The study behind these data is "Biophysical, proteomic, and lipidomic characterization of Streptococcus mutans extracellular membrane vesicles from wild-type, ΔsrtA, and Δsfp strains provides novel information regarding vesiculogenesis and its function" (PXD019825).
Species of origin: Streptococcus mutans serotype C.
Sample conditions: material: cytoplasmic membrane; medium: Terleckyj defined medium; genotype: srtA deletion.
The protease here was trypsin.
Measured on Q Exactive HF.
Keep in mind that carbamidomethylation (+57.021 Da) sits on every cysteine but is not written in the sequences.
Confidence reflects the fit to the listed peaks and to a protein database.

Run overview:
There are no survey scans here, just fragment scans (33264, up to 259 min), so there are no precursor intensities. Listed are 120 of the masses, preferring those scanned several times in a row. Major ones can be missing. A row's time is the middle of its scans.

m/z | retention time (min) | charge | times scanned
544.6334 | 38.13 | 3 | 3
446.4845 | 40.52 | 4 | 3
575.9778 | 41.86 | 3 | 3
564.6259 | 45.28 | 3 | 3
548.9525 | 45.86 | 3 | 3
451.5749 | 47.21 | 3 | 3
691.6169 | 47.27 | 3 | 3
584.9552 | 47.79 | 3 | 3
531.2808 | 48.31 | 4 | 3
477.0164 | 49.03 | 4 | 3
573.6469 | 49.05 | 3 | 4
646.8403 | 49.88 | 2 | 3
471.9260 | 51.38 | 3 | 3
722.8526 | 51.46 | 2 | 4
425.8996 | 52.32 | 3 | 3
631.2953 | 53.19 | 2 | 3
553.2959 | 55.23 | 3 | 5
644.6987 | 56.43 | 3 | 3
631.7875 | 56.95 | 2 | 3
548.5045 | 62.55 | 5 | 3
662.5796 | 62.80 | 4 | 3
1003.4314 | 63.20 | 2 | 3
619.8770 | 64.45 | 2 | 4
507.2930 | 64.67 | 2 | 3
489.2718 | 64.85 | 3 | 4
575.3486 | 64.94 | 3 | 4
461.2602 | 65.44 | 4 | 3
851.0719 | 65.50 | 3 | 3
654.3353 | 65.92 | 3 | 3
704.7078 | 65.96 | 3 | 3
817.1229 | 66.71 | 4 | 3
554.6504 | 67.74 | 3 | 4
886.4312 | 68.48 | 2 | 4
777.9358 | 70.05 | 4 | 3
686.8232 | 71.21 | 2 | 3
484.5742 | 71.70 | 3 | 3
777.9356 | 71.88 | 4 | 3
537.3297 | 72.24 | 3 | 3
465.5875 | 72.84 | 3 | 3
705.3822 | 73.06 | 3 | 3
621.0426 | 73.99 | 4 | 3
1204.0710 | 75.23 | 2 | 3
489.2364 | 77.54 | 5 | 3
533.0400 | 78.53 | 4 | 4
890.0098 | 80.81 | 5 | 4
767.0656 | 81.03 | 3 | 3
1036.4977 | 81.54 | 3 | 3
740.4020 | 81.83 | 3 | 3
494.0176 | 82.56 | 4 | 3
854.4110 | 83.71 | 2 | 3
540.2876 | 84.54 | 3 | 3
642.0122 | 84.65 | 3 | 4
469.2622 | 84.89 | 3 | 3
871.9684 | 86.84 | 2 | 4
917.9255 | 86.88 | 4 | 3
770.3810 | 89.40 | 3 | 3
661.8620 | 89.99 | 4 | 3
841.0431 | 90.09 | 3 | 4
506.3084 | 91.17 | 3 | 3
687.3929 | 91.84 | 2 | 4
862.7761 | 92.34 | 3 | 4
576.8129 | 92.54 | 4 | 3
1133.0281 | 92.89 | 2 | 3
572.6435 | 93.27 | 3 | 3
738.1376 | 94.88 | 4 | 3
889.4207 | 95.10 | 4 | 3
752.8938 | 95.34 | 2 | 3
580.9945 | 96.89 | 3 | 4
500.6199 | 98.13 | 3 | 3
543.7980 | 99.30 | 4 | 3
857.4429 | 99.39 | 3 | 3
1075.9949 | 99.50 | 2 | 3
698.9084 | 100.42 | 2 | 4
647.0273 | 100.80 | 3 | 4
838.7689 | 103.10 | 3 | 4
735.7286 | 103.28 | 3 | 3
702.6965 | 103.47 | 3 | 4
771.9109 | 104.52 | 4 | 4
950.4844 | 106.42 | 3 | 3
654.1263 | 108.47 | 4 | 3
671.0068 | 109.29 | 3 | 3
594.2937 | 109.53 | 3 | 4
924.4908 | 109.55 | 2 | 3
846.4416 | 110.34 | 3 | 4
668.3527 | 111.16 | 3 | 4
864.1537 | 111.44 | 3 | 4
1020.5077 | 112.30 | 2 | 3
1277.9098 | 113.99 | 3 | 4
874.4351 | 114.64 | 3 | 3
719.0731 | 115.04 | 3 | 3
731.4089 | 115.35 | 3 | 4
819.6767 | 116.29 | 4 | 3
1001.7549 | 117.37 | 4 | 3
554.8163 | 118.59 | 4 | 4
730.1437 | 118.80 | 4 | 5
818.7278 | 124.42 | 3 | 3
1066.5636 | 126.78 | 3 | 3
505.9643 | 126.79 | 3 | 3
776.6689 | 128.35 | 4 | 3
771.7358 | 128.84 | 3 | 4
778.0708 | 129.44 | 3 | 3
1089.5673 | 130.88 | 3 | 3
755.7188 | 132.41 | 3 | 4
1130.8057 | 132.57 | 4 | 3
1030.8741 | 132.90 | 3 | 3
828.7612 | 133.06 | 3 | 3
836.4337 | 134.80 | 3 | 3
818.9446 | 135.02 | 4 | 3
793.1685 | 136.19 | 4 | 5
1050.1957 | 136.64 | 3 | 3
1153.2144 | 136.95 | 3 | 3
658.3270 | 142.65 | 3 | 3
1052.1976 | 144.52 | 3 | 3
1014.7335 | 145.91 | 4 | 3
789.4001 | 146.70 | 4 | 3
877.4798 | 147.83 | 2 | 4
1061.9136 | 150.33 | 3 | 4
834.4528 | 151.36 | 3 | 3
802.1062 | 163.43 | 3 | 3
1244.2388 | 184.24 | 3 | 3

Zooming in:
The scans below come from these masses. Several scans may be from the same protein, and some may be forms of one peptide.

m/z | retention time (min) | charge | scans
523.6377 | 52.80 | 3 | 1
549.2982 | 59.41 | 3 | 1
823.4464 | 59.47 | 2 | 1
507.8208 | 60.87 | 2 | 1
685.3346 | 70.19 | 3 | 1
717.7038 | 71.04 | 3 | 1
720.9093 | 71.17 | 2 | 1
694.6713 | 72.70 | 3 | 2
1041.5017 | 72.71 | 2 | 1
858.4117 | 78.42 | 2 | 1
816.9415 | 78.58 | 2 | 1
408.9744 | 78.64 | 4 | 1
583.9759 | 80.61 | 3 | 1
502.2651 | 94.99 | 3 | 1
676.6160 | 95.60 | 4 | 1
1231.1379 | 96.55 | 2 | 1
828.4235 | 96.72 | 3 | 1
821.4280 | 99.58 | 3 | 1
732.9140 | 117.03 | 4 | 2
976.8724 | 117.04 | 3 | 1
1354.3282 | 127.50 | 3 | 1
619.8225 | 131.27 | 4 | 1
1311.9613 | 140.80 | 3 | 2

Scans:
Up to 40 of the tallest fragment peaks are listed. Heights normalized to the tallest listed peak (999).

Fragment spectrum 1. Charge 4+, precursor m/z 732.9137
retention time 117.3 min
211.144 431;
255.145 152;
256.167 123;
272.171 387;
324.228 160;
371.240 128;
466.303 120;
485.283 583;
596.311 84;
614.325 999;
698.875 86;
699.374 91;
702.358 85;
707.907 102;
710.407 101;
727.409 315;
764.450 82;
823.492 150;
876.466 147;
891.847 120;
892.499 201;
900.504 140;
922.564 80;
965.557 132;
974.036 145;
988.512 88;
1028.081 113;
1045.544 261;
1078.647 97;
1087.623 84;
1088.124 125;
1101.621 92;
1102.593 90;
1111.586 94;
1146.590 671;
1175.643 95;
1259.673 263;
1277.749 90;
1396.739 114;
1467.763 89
Fragment matches: 211.144 internal-LP, 255.145 y2-NH3+, 256.167 b3+, 272.171 y2+, 324.228 internal-LPL, 371.240 y3+, 466.303 b5+, 485.283 y4+, 596.311 y5-H2O+, 614.325 y5+, 698.875 y13++, 699.374 y13++ 13C, 710.407 internal-PLIKEE, 727.409 y6+, 876.466 y17++, 965.557 b9+, 974.036 y19-NH3++, 988.512 y9+, 1028.081 b21++, 1045.544 y10+, 1078.647 b10+, 1101.621 b22++, 1102.593 y21-H2O++, 1111.586 y21++, 1146.590 y11+, 1175.643 y22++, 1259.673 y12+, 1396.739 y13+, 1467.763 y14+
Top candidate: AALPLIKEELVNGIAHITGGGFIENVPR
Probability: 99%
From: Phosphoribosylformylglycinamidine cyclo-ligase (purM, Q8DWL1)

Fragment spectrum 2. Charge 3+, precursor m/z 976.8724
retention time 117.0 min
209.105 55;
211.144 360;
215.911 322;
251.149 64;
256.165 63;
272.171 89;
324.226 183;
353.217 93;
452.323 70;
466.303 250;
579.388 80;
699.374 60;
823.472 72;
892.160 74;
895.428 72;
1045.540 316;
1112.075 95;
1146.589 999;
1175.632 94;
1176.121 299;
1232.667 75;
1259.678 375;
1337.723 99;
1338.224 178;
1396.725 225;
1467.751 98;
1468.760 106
The same neutral mass as scan 1, in a different charge state and at about the same time. Recurring here: scan 1's b5+, y2+, y10+, y11+, y12+, y13+, y14+ and y22++.
Fragment matches: 209.105 internal-AH, 211.144 internal-LP, 251.149 internal-HI, 256.165 b3+, 272.171 y2+, 324.226 internal-LPL, 353.217 b4+, 452.323 internal-PLIK, 466.303 b5+, 579.388 b6+, 1045.540 y10+, 1146.589 y11+, 1175.632 y22++, 1259.678 y12+, 1396.725 y13+, 1467.751 y14+, 1468.760 y14+ 13C
Top candidate: AALPLIKEELVNGIAHITGGGFIENVPR
Probability: 90%
From: Phosphoribosylformylglycinamidine cyclo-ligase (purM, Q8DWL1)

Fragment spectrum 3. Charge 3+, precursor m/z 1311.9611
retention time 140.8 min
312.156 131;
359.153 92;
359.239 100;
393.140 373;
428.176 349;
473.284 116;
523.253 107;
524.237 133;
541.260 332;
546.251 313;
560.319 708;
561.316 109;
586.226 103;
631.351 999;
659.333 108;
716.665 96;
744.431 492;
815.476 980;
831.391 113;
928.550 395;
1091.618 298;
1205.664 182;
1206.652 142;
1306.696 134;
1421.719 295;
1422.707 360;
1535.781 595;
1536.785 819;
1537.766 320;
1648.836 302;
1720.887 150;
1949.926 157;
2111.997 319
Fragment matches: 312.156 internal-PDV, 359.153 b3+, 359.239 y3+, 393.140 internal-YDN, 428.176 b4-H2O+, 473.284 y4+, 541.260 b5-H2O+, 546.251 internal-PDVYA, 560.319 y5+, 631.351 y6+, 744.431 y7+, 815.476 y8+, 928.550 y9+, 1091.618 y10+, 1205.664 y11+, 1306.696 y12+, 1421.719 y13+, 1535.781 y14+, 1536.785 y14+ 13C, 1648.836 y15+, 2111.997 y19+
Top candidate: QETSIPDVYAIGDCATVYDNAINDTNYIALASNALR selected as M+2
Probability: 80%
Competing matches: QETSIPDVYAIGDCATVYDN(deam)AINDTNYIALASNALR selected as M+1, 5%
The extra dalton could be deamidation or an isotope peak.
From: NADH oxidase (Q54453)

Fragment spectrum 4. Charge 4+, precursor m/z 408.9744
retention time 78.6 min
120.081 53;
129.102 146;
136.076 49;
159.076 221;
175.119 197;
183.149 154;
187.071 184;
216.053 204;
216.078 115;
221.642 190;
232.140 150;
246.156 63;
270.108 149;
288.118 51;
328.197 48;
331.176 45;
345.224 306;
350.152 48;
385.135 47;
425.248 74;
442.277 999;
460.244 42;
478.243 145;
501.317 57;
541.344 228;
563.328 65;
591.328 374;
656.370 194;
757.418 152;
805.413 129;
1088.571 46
Fragment matches: 136.076 immonium Y, 159.076 internal-DA-CO, 175.119 y1+, 187.071 internal-DA, 221.642 y4++, 232.140 y2+, 270.108 internal-DAT-H2O, 288.118 internal-DAT, 328.197 y3-NH3+, 345.224 y3+, 350.152 internal-WY, 425.248 y4-NH3+, 442.277 y4+, 478.243 b3+, 541.344 y5+, 591.328 b4+, 656.370 y6+, 757.418 y7+
Top candidate: KWYIVDATDVPLGR
Probability: 99%
From: Large ribosomal subunit protein uL13 (rplM, A0AAX1K2P0)

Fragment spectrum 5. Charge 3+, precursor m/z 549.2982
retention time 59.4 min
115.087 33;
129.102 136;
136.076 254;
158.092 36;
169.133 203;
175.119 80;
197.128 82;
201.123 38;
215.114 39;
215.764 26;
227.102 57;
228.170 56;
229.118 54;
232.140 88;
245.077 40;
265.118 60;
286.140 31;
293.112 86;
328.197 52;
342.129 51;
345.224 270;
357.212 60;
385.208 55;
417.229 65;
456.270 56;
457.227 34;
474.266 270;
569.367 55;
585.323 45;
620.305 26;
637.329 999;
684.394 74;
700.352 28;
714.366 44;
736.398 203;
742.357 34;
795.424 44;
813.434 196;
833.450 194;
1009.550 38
Fragment matches: 136.076 immonium Y, 158.092 y1-NH3+, 169.133 internal-PV-CO, 175.119 y1+, 197.128 internal-PV, 201.123 internal-EV-CO, 215.114 y2-NH3+, 227.102 internal-EP, 228.170 b2+, 229.118 internal-EV, 232.140 y2+, 245.077 internal-DE, 265.118 internal-YE-CO, 293.112 internal-YE, 328.197 y3-NH3+, 342.129 internal-DEP, 345.224 y3+, 357.212 b3+, 417.229 y7++, 457.227 internal-EVLD, 474.266 y4+, 569.367 b5+, 620.305 y5-NH3+, 637.329 y5+, 684.394 b6+, 736.398 y6+, 795.424 b7-H2O+, 813.434 b7+, 833.450 y7+, 1009.550 b9+
Top candidate: VKEVLDEPVYELGR
Probability: 98%
From: Phosphoribosylformylglycinamidine cyclo-ligase (purM, Q8DWL1)

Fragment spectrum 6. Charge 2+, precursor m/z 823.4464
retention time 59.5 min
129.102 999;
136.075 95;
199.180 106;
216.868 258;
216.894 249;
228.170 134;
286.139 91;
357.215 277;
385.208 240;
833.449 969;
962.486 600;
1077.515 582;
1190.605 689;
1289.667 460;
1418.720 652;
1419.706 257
Same neutral mass as scan 5, in a different charge state and at about the same time. Recurring here: scan 5's b2+, b3+ and y7+.
Fragment matches: 136.075 immonium Y, 228.170 b2+, 357.215 b3+, 833.449 y7+, 962.486 y8+, 1077.515 y9+, 1190.605 y10+, 1289.667 y11+, 1418.720 y12+
Top candidate: VKEVLDEPVYELGR
Probability: 90%
From: Phosphoribosylformylglycinamidine cyclo-ligase (purM, Q8DWL1)

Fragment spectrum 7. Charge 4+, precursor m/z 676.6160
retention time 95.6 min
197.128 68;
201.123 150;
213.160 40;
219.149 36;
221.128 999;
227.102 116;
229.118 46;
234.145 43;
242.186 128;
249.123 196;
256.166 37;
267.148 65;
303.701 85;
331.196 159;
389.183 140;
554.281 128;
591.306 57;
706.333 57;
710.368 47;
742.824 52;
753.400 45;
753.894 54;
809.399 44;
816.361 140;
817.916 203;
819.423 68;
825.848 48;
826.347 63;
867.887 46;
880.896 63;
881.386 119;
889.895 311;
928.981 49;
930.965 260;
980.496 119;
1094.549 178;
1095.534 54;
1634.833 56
Fragment matches: 242.186 b2+, 554.281 internal-PEVLD, 753.400 b14++, 809.399 b15-NH3++, 817.916 b15++, 930.965 b17++, 980.496 b18++, 1094.549 b20++, 1634.833 b15+
Top candidate: LKVFVGSEHTHAAQQ(deam)PEVLDITGLI
Probability: 45%
Competing matches: LKVFVGSEHTHAAQ(deam)QPEVLDITGLI, 35%
The doubt is over which residue is modified.
From: Large ribosomal subunit protein uL13 (rplM, A0AAX1K2P0), if the peptide is right

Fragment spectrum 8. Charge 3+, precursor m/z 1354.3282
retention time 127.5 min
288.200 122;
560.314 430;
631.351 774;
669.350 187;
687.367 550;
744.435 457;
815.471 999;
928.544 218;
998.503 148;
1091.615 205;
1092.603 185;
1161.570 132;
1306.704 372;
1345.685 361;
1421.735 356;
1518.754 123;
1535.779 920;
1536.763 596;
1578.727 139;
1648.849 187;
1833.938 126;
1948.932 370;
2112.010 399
Fragment matches: 288.200 y2+, 560.314 y5+, 631.351 y6+, 669.350 b6-H2O+, 687.367 b6+, 744.435 y7+, 815.471 y8+, 928.544 y9+, 998.503 b9+, 1091.615 y10+, 1161.570 b10+, 1306.704 y12+, 1345.685 b12+, 1421.735 y13+, 1518.754 y14-NH3+, 1535.779 y14+, 1648.849 y15+, 1833.938 y17+, 1948.932 b18+, 2112.010 b19+
Top candidate: KQETSIPDVYAIGDCATVYDNAINDTNYIALASNALR selected as M+1
Probability: 99%
From: NADH oxidase (Q54453)

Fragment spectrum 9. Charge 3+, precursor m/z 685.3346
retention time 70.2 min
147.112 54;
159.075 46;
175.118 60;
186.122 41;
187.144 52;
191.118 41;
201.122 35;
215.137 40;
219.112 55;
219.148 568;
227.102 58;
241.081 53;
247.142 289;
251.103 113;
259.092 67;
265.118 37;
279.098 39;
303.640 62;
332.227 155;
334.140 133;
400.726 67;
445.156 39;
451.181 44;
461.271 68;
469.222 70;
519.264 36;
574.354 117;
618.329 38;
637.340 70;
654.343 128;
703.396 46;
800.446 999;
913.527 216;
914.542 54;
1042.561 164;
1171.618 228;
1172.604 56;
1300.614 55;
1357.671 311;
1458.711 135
Fragment matches: 147.112 y1+, 159.075 internal-TG, 186.122 internal-GK, 191.118 internal-FA-CO, 219.112 internal-FA, 219.148 a2+, 227.102 internal-PE, 241.081 internal-EE-H2O, 247.142 b2+, 251.103 internal-DY-CO, 259.092 internal-EE, 265.118 internal-YT, 279.098 internal-DY, 332.227 y3+, 334.140 internal-FAD, 400.726 y7++, 445.156 internal-GEEE, 451.181 internal-ADYT, 461.271 y4+, 469.222 internal-EELP, 574.354 y5+, 654.343 internal-PELEGK, 703.396 y6+, 800.446 y7+, 913.527 y8+, 1042.561 y9+, 1171.618 y10+, 1357.671 y12+, 1458.711 y13+
Top candidate: VFADYTGEEELPELEGKK
Probability: 99%
From: Phosphoribosylformylglycinamidine cyclo-ligase (purM, Q8DWL1)

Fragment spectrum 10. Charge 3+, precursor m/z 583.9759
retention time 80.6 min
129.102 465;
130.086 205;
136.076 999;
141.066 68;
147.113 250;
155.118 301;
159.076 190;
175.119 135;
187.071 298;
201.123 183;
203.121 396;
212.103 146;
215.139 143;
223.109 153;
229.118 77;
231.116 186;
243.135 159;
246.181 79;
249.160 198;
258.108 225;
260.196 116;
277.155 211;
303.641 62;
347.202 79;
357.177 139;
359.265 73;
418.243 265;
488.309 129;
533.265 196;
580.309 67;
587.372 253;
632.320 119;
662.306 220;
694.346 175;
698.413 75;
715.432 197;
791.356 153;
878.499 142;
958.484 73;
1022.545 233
Fragment matches: 129.102 y1-H2O+, 130.086 y1-NH3+, 136.076 immonium Y, 147.113 y1+, 201.123 internal-VE-CO, 203.121 a2+, 215.139 internal-IE-CO, 229.118 internal-VE, 231.116 b2+, 243.135 internal-IE, 246.181 y2+, 359.265 y3+, 488.309 y4+, 587.372 y5+, 698.413 y6-NH3+, 715.432 y6+, 878.499 y7+, 1022.545 y9+
Top candidate: VMIESPAGSYQVEIVK
Probability: 99%
From: Transcription elongation factor GreA (greA, Q8DSP7)
Apparently also in the isolation window: GEAVITEVKGQVTDIEEDAATR/4 at m/z 583.55, with 175.119 y1+, 187.071 b2+, 258.108 b3+, 347.202 y3+, 357.177 b4+, 418.243 y4+, 533.265 y5+, 662.306 y6+, 791.356 y7+

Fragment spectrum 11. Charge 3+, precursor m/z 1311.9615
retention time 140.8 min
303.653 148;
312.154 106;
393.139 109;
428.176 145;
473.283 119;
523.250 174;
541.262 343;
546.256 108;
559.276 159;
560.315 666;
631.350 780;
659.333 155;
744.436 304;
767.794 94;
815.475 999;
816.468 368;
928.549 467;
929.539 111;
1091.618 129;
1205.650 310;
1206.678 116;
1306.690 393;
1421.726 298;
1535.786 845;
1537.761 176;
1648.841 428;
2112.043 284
Fragment matches: 312.154 internal-PDV, 393.139 internal-YDN, 428.176 b4-H2O+, 473.283 y4+, 541.262 b5-H2O+, 546.256 internal-PDVYA, 559.276 b5+, 560.315 y5+, 631.350 y6+, 744.436 y7+, 815.475 y8+, 928.549 y9+, 1091.618 y10+, 1205.650 y11+, 1306.690 y12+, 1421.726 y13+, 1535.786 y14+, 1648.841 y15+, 2112.043 y19+
Top candidate: QETSIPDVYAIGDCATVYDNAINDTNYIALASNALR selected as M+2
Probability: 90%
From: NADH oxidase (Q54453)

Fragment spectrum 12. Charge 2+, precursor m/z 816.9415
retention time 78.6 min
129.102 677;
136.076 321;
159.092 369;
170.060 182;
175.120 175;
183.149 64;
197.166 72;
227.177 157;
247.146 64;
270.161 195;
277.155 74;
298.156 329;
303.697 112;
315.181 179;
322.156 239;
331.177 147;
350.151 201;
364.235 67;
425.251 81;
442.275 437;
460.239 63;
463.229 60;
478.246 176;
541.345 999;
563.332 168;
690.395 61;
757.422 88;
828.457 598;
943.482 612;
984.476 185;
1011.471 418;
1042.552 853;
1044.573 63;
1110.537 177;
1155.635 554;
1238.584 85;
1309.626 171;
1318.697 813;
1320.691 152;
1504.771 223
Same neutral mass as scan 4, in a different charge state and at about the same time. The peaks in common include scan 4's b3+, y1+, y4+, y5+ and y7+.
Fragment matches: 136.076 immonium Y, 159.092 immonium W, 175.120 y1+, 277.155 internal-YI, 298.156 b2-NH3+, 315.181 b2+, 322.156 internal-WY-CO, 350.151 internal-WY, 425.251 y4-NH3+, 442.275 y4+, 460.239 b3-H2O+, 478.246 b3+, 541.345 y5+, 690.395 b5+, 757.422 y7+, 828.457 y8+, 943.482 y9+, 1042.552 y10+, 1155.635 y11+, 1318.697 y12+, 1504.771 y13+
Top candidate: KWYIVDATDVPLGR
Probability: 99%
From: Large ribosomal subunit protein uL13 (rplM, A0AAX1K2P0)

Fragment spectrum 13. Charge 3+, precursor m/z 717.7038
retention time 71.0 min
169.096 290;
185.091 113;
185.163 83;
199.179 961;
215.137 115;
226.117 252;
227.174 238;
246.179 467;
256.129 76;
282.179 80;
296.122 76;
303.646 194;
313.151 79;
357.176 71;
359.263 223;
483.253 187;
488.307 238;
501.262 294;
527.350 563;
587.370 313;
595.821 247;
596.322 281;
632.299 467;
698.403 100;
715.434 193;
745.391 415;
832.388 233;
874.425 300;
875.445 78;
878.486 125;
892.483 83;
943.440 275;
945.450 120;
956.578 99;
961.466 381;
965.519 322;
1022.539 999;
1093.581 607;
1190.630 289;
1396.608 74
Compared with scan 10, the neutral mass is about 401.18 Da heavier. The peaks in common include that scan's y2+, y3+, y4+, y5+, y6+, y7+ and y9+. Moved by the same mass: that scan's b2+ to 632.299 (b6+ here).
Fragment matches: 169.096 internal-PA, 185.091 internal-SP, 226.117 internal-PAG, 246.179 y2+, 256.129 internal-SPA, 357.176 internal-QVE, 359.263 y3+, 483.253 b5-H2O+, 488.307 y4+, 501.262 b5+, 587.370 y5+, 595.821 y11++, 596.322 y11++ 13C, 632.299 b6+, 698.403 y6-NH3+, 715.434 y6+, 745.391 b7+, 832.388 b16++, 874.425 b8+, 875.445 y16++, 878.486 y7+, 943.440 b9-H2O+, 961.466 b9+, 965.519 y8+, 1022.539 y9+, 1093.581 y10+, 1190.630 y11+
Top candidate: TGDKVMIESPAGSYQVEIVK
Probability: 99%
From: Transcription elongation factor GreA (greA, Q8DSP7)

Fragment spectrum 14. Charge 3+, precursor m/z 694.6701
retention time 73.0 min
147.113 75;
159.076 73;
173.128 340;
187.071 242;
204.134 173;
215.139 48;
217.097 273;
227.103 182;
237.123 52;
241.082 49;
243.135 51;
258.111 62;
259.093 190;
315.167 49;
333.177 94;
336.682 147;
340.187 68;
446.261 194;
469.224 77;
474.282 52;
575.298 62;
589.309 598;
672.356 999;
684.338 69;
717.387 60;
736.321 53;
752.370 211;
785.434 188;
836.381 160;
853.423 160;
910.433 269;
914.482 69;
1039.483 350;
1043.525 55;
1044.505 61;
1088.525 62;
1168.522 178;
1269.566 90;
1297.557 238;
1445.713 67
Fragment matches: 147.113 y1+, 159.076 internal-TG, 187.071 internal-AD, 204.134 y2+, 215.139 internal-EL-CO, 227.103 internal-PE, 241.082 internal-EE-H2O, 243.135 internal-EL, 259.093 internal-EE, 315.167 y3-H2O+, 333.177 y3+, 336.682 y6++, 340.187 internal-ELP, 446.261 y4+, 474.282 b4+, 575.298 y5+, 589.309 b5+, 672.356 y6+, 752.370 b6+, 785.434 y7+, 853.423 b7+, 910.433 b8+, 914.482 y8+, 1039.483 b9+, 1043.525 y9+, 1168.522 b10+, 1269.566 a11+, 1297.557 b11+
Top candidate: RVFADYTGEEELPELEGK
Probability: 99%
From: Phosphoribosylformylglycinamidine cyclo-ligase (purM, Q8DWL1)

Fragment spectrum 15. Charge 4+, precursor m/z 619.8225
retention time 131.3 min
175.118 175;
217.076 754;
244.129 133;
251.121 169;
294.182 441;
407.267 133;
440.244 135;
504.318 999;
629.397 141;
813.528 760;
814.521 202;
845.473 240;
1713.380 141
Fragment matches: 244.129 internal-DK, 251.121 a2+, 294.182 y2+, 407.267 y3+, 504.318 y4+, 813.528 y7+
Top candidate: MFGDDLAAEIEEDKVPVLPIFK
Probability: 60%
From: Phosphoribosylformylglycinamidine cyclo-ligase (purM, Q8DWL1), if the peptide is right

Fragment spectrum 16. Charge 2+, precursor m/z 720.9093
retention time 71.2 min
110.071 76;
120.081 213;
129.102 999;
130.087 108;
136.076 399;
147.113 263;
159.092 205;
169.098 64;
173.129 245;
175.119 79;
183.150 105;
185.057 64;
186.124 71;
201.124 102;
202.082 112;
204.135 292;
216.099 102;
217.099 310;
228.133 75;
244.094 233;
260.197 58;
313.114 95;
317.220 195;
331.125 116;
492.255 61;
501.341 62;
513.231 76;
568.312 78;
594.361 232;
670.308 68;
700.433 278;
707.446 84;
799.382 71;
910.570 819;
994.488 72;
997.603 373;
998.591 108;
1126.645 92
Fragment matches: 129.102 y1-H2O+, 130.087 y1-NH3+, 147.113 y1+, 173.129 a2+, 186.124 y2-H2O+, 201.124 b2+, 202.082 internal-SN, 204.135 y2+, 216.099 internal-NE-CO, 244.094 internal-NE, 313.114 internal-SNE-H2O, 317.220 y3+, 331.125 internal-SNE, 501.341 y5+, 513.231 b5-H2O+, 594.361 internal-PIAQAL, 700.433 y7+, 910.570 y9+, 994.488 b10-NH3+, 997.603 y10+, 1126.645 y11+
Top candidate: ISNESPIAQALIGK
Probability: 99%
From: Transcription elongation factor GreA (greA, Q8DSP7)

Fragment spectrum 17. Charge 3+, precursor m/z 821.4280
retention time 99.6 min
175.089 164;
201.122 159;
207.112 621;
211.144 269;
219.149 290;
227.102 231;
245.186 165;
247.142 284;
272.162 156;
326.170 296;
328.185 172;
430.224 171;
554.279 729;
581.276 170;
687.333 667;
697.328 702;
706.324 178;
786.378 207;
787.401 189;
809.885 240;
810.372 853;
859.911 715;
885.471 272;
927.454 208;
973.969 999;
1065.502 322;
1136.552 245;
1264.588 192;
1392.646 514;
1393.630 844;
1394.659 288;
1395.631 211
Fragment matches: 219.149 a2+, 227.102 internal-Q(deam)P, 245.186 y2+, 247.142 b2+, 272.162 internal-ITG, 326.170 internal-PEV, 328.185 internal-VLD, 554.279 internal-PEVLD, 697.328 b13++, 810.372 b15++, 859.911 b16++, 973.969 b18++, 1065.502 b10+, 1136.552 b11+, 1264.588 b12+, 1393.630 b13+
Top candidate: VFVGSEHTHAAQQ(deam)PEVLDITGLI
Probability: 75%
Competing matches: VFVGSEHTHAAQ(deam)QPEVLDITGLI, 15%
The doubt is over which residue is modified.
From: Large ribosomal subunit protein uL13 (rplM, A0AAX1K2P0)

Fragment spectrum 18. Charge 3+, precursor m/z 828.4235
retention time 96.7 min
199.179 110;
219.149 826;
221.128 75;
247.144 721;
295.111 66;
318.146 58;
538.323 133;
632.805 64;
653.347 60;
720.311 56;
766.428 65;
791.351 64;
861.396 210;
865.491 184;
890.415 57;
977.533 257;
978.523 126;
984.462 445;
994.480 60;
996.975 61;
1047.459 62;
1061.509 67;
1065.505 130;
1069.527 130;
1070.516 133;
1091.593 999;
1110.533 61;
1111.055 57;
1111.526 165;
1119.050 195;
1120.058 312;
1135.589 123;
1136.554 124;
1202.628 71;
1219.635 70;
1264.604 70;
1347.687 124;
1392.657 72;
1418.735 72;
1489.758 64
Fragment matches: 219.149 a2+, 247.144 b2+, 632.805 b12++, 653.347 y6+, 766.428 y7+, 865.491 y8+, 984.462 b18++, 994.480 b9+, 1065.505 b10+, 1069.527 y20++, 1091.593 y10+, 1110.533 y21-NH3++, 1111.526 b21-NH3++, 1119.050 y21++, 1120.058 b21++, 1136.554 b11+, 1202.628 y11-NH3+, 1219.635 y11+, 1264.604 b12+, 1347.687 y12+, 1392.657 b13+, 1418.735 y13+, 1489.758 y14+
Top candidate: VFVGSEHTHAAQQPEVLDITGLI, carrying a sodium ion in place of a proton (+21.982 Da) at an undetermined site
Probability: 90%
From: Large ribosomal subunit protein uL13 (rplM, A0AAX1K2P0)

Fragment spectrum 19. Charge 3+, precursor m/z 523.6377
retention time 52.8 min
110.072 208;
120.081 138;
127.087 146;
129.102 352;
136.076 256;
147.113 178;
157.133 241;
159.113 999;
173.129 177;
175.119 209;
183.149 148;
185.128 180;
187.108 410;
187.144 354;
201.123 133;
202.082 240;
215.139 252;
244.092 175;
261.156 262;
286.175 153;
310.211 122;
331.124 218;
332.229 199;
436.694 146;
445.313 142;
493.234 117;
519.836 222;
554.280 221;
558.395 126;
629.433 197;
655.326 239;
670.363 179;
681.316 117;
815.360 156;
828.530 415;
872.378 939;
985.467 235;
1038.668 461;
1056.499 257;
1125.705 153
Relative to scan 16, this peptide measures about 128.09 Da heavier. Recurring here: that scan's b2+ and y1+. Shifted by that mass: scan 16's y2+ to 332.229 (y3+ here), y3+ to 445.313 (y4+ here), y5+ to 629.433 (y6+ here), y7+ to 828.530 (y8+ here), y9+ to 1038.668 (y10+ here).
Fragment matches: 129.102 y1-H2O+, 147.113 y1+, 173.129 a2+, 201.123 b2+, 331.124 internal-SNE, 332.229 y3+, 445.313 y4+, 519.836 y10++, 558.395 y5+, 629.433 y6+, 828.530 y8+, 1038.668 y10+, 1125.705 y11+
Top candidate: ISNESPIAQALIGKK
Probability: 99%
From: Transcription elongation factor GreA (greA, Q8DSP7)

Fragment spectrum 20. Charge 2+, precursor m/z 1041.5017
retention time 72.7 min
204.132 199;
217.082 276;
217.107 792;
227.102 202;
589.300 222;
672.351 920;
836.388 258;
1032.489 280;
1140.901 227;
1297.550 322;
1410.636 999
The same neutral mass as scan 14, in a different charge state and at about the same time. Shared peaks include scan 14's b5+, b11+, y2+ and y6+.
Fragment matches: 204.132 y2+, 227.102 internal-PE, 589.300 b5+, 672.351 y6+, 836.388 b7-NH3+, 1032.489 p-H2O++, 1297.550 b11+, 1410.636 b12+
Top candidate: RVFADYTGEEELPELEGK
Probability: 60%
From: Phosphoribosylformylglycinamidine cyclo-ligase (purM, Q8DWL1), if the peptide is right

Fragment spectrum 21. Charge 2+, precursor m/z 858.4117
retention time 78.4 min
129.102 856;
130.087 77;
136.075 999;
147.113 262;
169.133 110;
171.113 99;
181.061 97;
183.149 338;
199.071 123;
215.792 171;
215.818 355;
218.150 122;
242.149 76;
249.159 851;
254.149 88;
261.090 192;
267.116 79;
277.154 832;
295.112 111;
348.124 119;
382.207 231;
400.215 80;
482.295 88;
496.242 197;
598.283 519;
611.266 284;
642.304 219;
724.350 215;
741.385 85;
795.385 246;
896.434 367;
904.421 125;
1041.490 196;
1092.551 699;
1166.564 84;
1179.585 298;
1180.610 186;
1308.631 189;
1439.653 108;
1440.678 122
Fragment matches: 129.102 y1-H2O+, 130.087 y1-NH3+, 136.075 immonium Y, 147.113 y1+, 218.150 y2+, 249.159 a2+, 261.090 internal-ME, 267.116 internal-YM-CO, 277.154 b2+, 295.112 internal-YM, 348.124 internal-MES, 482.295 internal-PVTAI, 496.242 y4+, 611.266 y5+, 724.350 y6+, 795.385 y7+, 896.434 y8+, 1092.551 y10+, 1179.585 y11+, 1308.631 y12+
Top candidate: IYMESPVTAIDYDAK
Probability: 99%
From: NADH oxidase (Q54453)

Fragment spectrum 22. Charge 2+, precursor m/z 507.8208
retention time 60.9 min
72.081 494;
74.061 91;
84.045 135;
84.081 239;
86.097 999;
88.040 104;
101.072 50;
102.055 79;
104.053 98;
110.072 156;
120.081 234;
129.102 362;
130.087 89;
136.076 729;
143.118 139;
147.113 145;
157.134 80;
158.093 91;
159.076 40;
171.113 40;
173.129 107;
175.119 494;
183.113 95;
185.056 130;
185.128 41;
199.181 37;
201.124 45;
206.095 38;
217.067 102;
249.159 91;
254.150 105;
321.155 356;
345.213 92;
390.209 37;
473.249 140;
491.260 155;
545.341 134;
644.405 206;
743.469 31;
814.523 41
Fragment matches: 72.081 immonium V, 86.097 immonium L/I, 143.118 internal-AV-CO, 158.093 y1-NH3+, 159.076 internal-SA, 171.113 internal-AV, 173.129 a2+, 175.119 y1+, 183.113 b2-H2O+, 201.124 b2+, 254.150 b3-H2O+, 545.341 y5+, 644.405 y6+, 743.469 y7+, 814.523 y8+
Top candidate: LSAVVASVLR
Probability: 99%
From: Large ribosomal subunit protein uL13 (rplM, A0AAX1K2P0)

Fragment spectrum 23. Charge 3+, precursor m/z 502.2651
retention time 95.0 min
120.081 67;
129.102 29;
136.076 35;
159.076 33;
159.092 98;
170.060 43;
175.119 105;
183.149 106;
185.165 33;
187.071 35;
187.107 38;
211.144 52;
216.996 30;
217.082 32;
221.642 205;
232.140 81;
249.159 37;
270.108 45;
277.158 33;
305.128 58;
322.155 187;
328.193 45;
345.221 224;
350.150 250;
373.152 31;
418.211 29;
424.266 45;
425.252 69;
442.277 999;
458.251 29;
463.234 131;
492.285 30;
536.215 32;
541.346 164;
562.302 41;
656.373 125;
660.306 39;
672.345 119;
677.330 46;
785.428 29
Relative to scan 12, this peptide measures about 128.09 Da lighter. The peaks in common include that scan's y1+, y4+ and y5+. Moved by the same mass: that scan's b3+ to 350.150 (b2+ here), b5+ to 562.302 (b4+ here).
Fragment matches: 136.076 immonium Y, 159.076 internal-DA-CO, 159.092 immonium W, 175.119 y1+, 183.149 internal-PL-CO, 187.071 internal-DA, 211.144 internal-PL, 217.082 internal-TD, 221.642 y4++, 232.140 y2+, 322.155 a2+, 345.221 y3+, 350.150 b2+, 424.266 y4-H2O+, 425.252 y4-NH3+, 442.277 y4+, 463.234 b3+, 541.346 y5+, 562.302 b4+, 656.373 y6+, 677.330 b5+
Top candidate: WYIVDATDVPLGR
Probability: 99%
From: Large ribosomal subunit protein uL13 (rplM, A0AAX1K2P0)
Apparently also in the isolation window: RFPGVDILLFPTK/3 at m/z 501.63, with 458.251 b4+, 492.285 y4+, 672.345 b6+, 785.428 b7+

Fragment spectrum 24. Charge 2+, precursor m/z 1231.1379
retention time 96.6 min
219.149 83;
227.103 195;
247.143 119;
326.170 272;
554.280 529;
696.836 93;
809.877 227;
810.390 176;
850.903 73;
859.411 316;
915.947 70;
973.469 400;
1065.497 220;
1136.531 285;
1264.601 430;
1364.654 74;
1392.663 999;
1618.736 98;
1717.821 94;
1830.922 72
Against scan 18, this peptide measures about 21.99 Da lighter. Recurring here: scan 18's b2+, b10+, b11+, b12+ and b13+. Shifted by that mass, divided by the ion's charge: scan 18's b18++ to 973.469.
Fragment matches: 219.149 a2+, 227.103 internal-PE, 247.143 b2+, 326.170 internal-PEV, 554.280 internal-PEVLD, 696.836 b13++, 809.877 b15++, 850.903 b16-NH3++, 859.411 b16++, 915.947 b17++, 973.469 b18++, 1065.497 b10+, 1136.531 b11+, 1264.601 b12+, 1392.663 b13+, 1618.736 b15+, 1717.821 b16+, 1830.922 b17+
Top candidate: VFVGSEHTHAAQQPEVLDITGLI
Probability: 90%
From: Large ribosomal subunit protein uL13 (rplM, A0AAX1K2P0)

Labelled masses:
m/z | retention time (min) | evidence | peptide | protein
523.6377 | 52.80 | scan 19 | ISNESPIAQALIGKK | greA
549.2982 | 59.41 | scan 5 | VKEVLDEPVYELGR | purM
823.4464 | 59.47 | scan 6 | VKEVLDEPVYELGR | purM
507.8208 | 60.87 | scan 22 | LSAVVASVLR | rplM
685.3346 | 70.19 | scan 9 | VFADYTGEEELPELEGKK | purM
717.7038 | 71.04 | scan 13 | TGDKVMIESPAGSYQVEIVK | greA
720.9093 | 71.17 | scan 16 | ISNESPIAQALIGK | greA
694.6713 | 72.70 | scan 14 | RVFADYTGEEELPELEGK | purM
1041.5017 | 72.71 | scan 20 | RVFADYTGEEELPELEGK (uncertain) | purM, if the peptide is right
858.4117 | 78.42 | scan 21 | IYMESPVTAIDYDAK | NADH oxidase (Q54453)
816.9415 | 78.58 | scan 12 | KWYIVDATDVPLGR | rplM
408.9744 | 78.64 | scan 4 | KWYIVDATDVPLGR | rplM
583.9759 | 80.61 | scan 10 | VMIESPAGSYQVEIVK | greA
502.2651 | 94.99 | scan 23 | WYIVDATDVPLGR | rplM
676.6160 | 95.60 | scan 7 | LKVFVGSEHTHAAQQ(deam)PEVLDITGLI (only a guess) | rplM, if the peptide is right
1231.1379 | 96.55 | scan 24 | VFVGSEHTHAAQQPEVLDITGLI | rplM
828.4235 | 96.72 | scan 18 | VFVGSEHTHAAQQPEVLDITGLI with a sodium ion in place of a proton (+21.982 Da) (unlocalised) | rplM
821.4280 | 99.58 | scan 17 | VFVGSEHTHAAQQ(deam)PEVLDITGLI (site uncertain) | rplM
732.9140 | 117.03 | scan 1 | AALPLIKEELVNGIAHITGGGFIENVPR | purM
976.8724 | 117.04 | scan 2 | AALPLIKEELVNGIAHITGGGFIENVPR | purM
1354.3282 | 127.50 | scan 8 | KQETSIPDVYAIGDCATVYDNAINDTNYIALASNALR selected as M+1 | NADH oxidase (Q54453)
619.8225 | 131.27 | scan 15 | MFGDDLAAEIEEDKVPVLPIFK (uncertain) | purM, if the peptide is right
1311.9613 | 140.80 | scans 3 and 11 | QETSIPDVYAIGDCATVYDNAINDTNYIALASNALR selected as M+2 | NADH oxidase (Q54453)

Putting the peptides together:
- Scans 1, 2, 5, 6, 9 and 14: 4 peptides of Phosphoribosylformylglycinamidine cyclo-ligase (purM, Q8DWL1). These scans cover residues 198-216, 231-258 and 315-328 of its 340 residues. Scans 15 and 20 may belong here too.
- Scans 3, 8, 11 and 21: 3 peptides of NADH oxidase (Q54453). These scans cover residues 75-89 and 281-317 of its 457 residues.
- Scans 4, 12, 17, 18, 22, 23 and 24: 4 peptides of Large ribosomal subunit protein uL13 (rplM, A0AAX1K2P0). These scans cover residues 16-39 and 126-148 of its 148 residues. Scan 7 may belong here too.
- Scans 10, 13, 16 and 19: 4 peptides of Transcription elongation factor GreA (greA, Q8DSP7). These scans cover residues 121-155 of its 160 residues.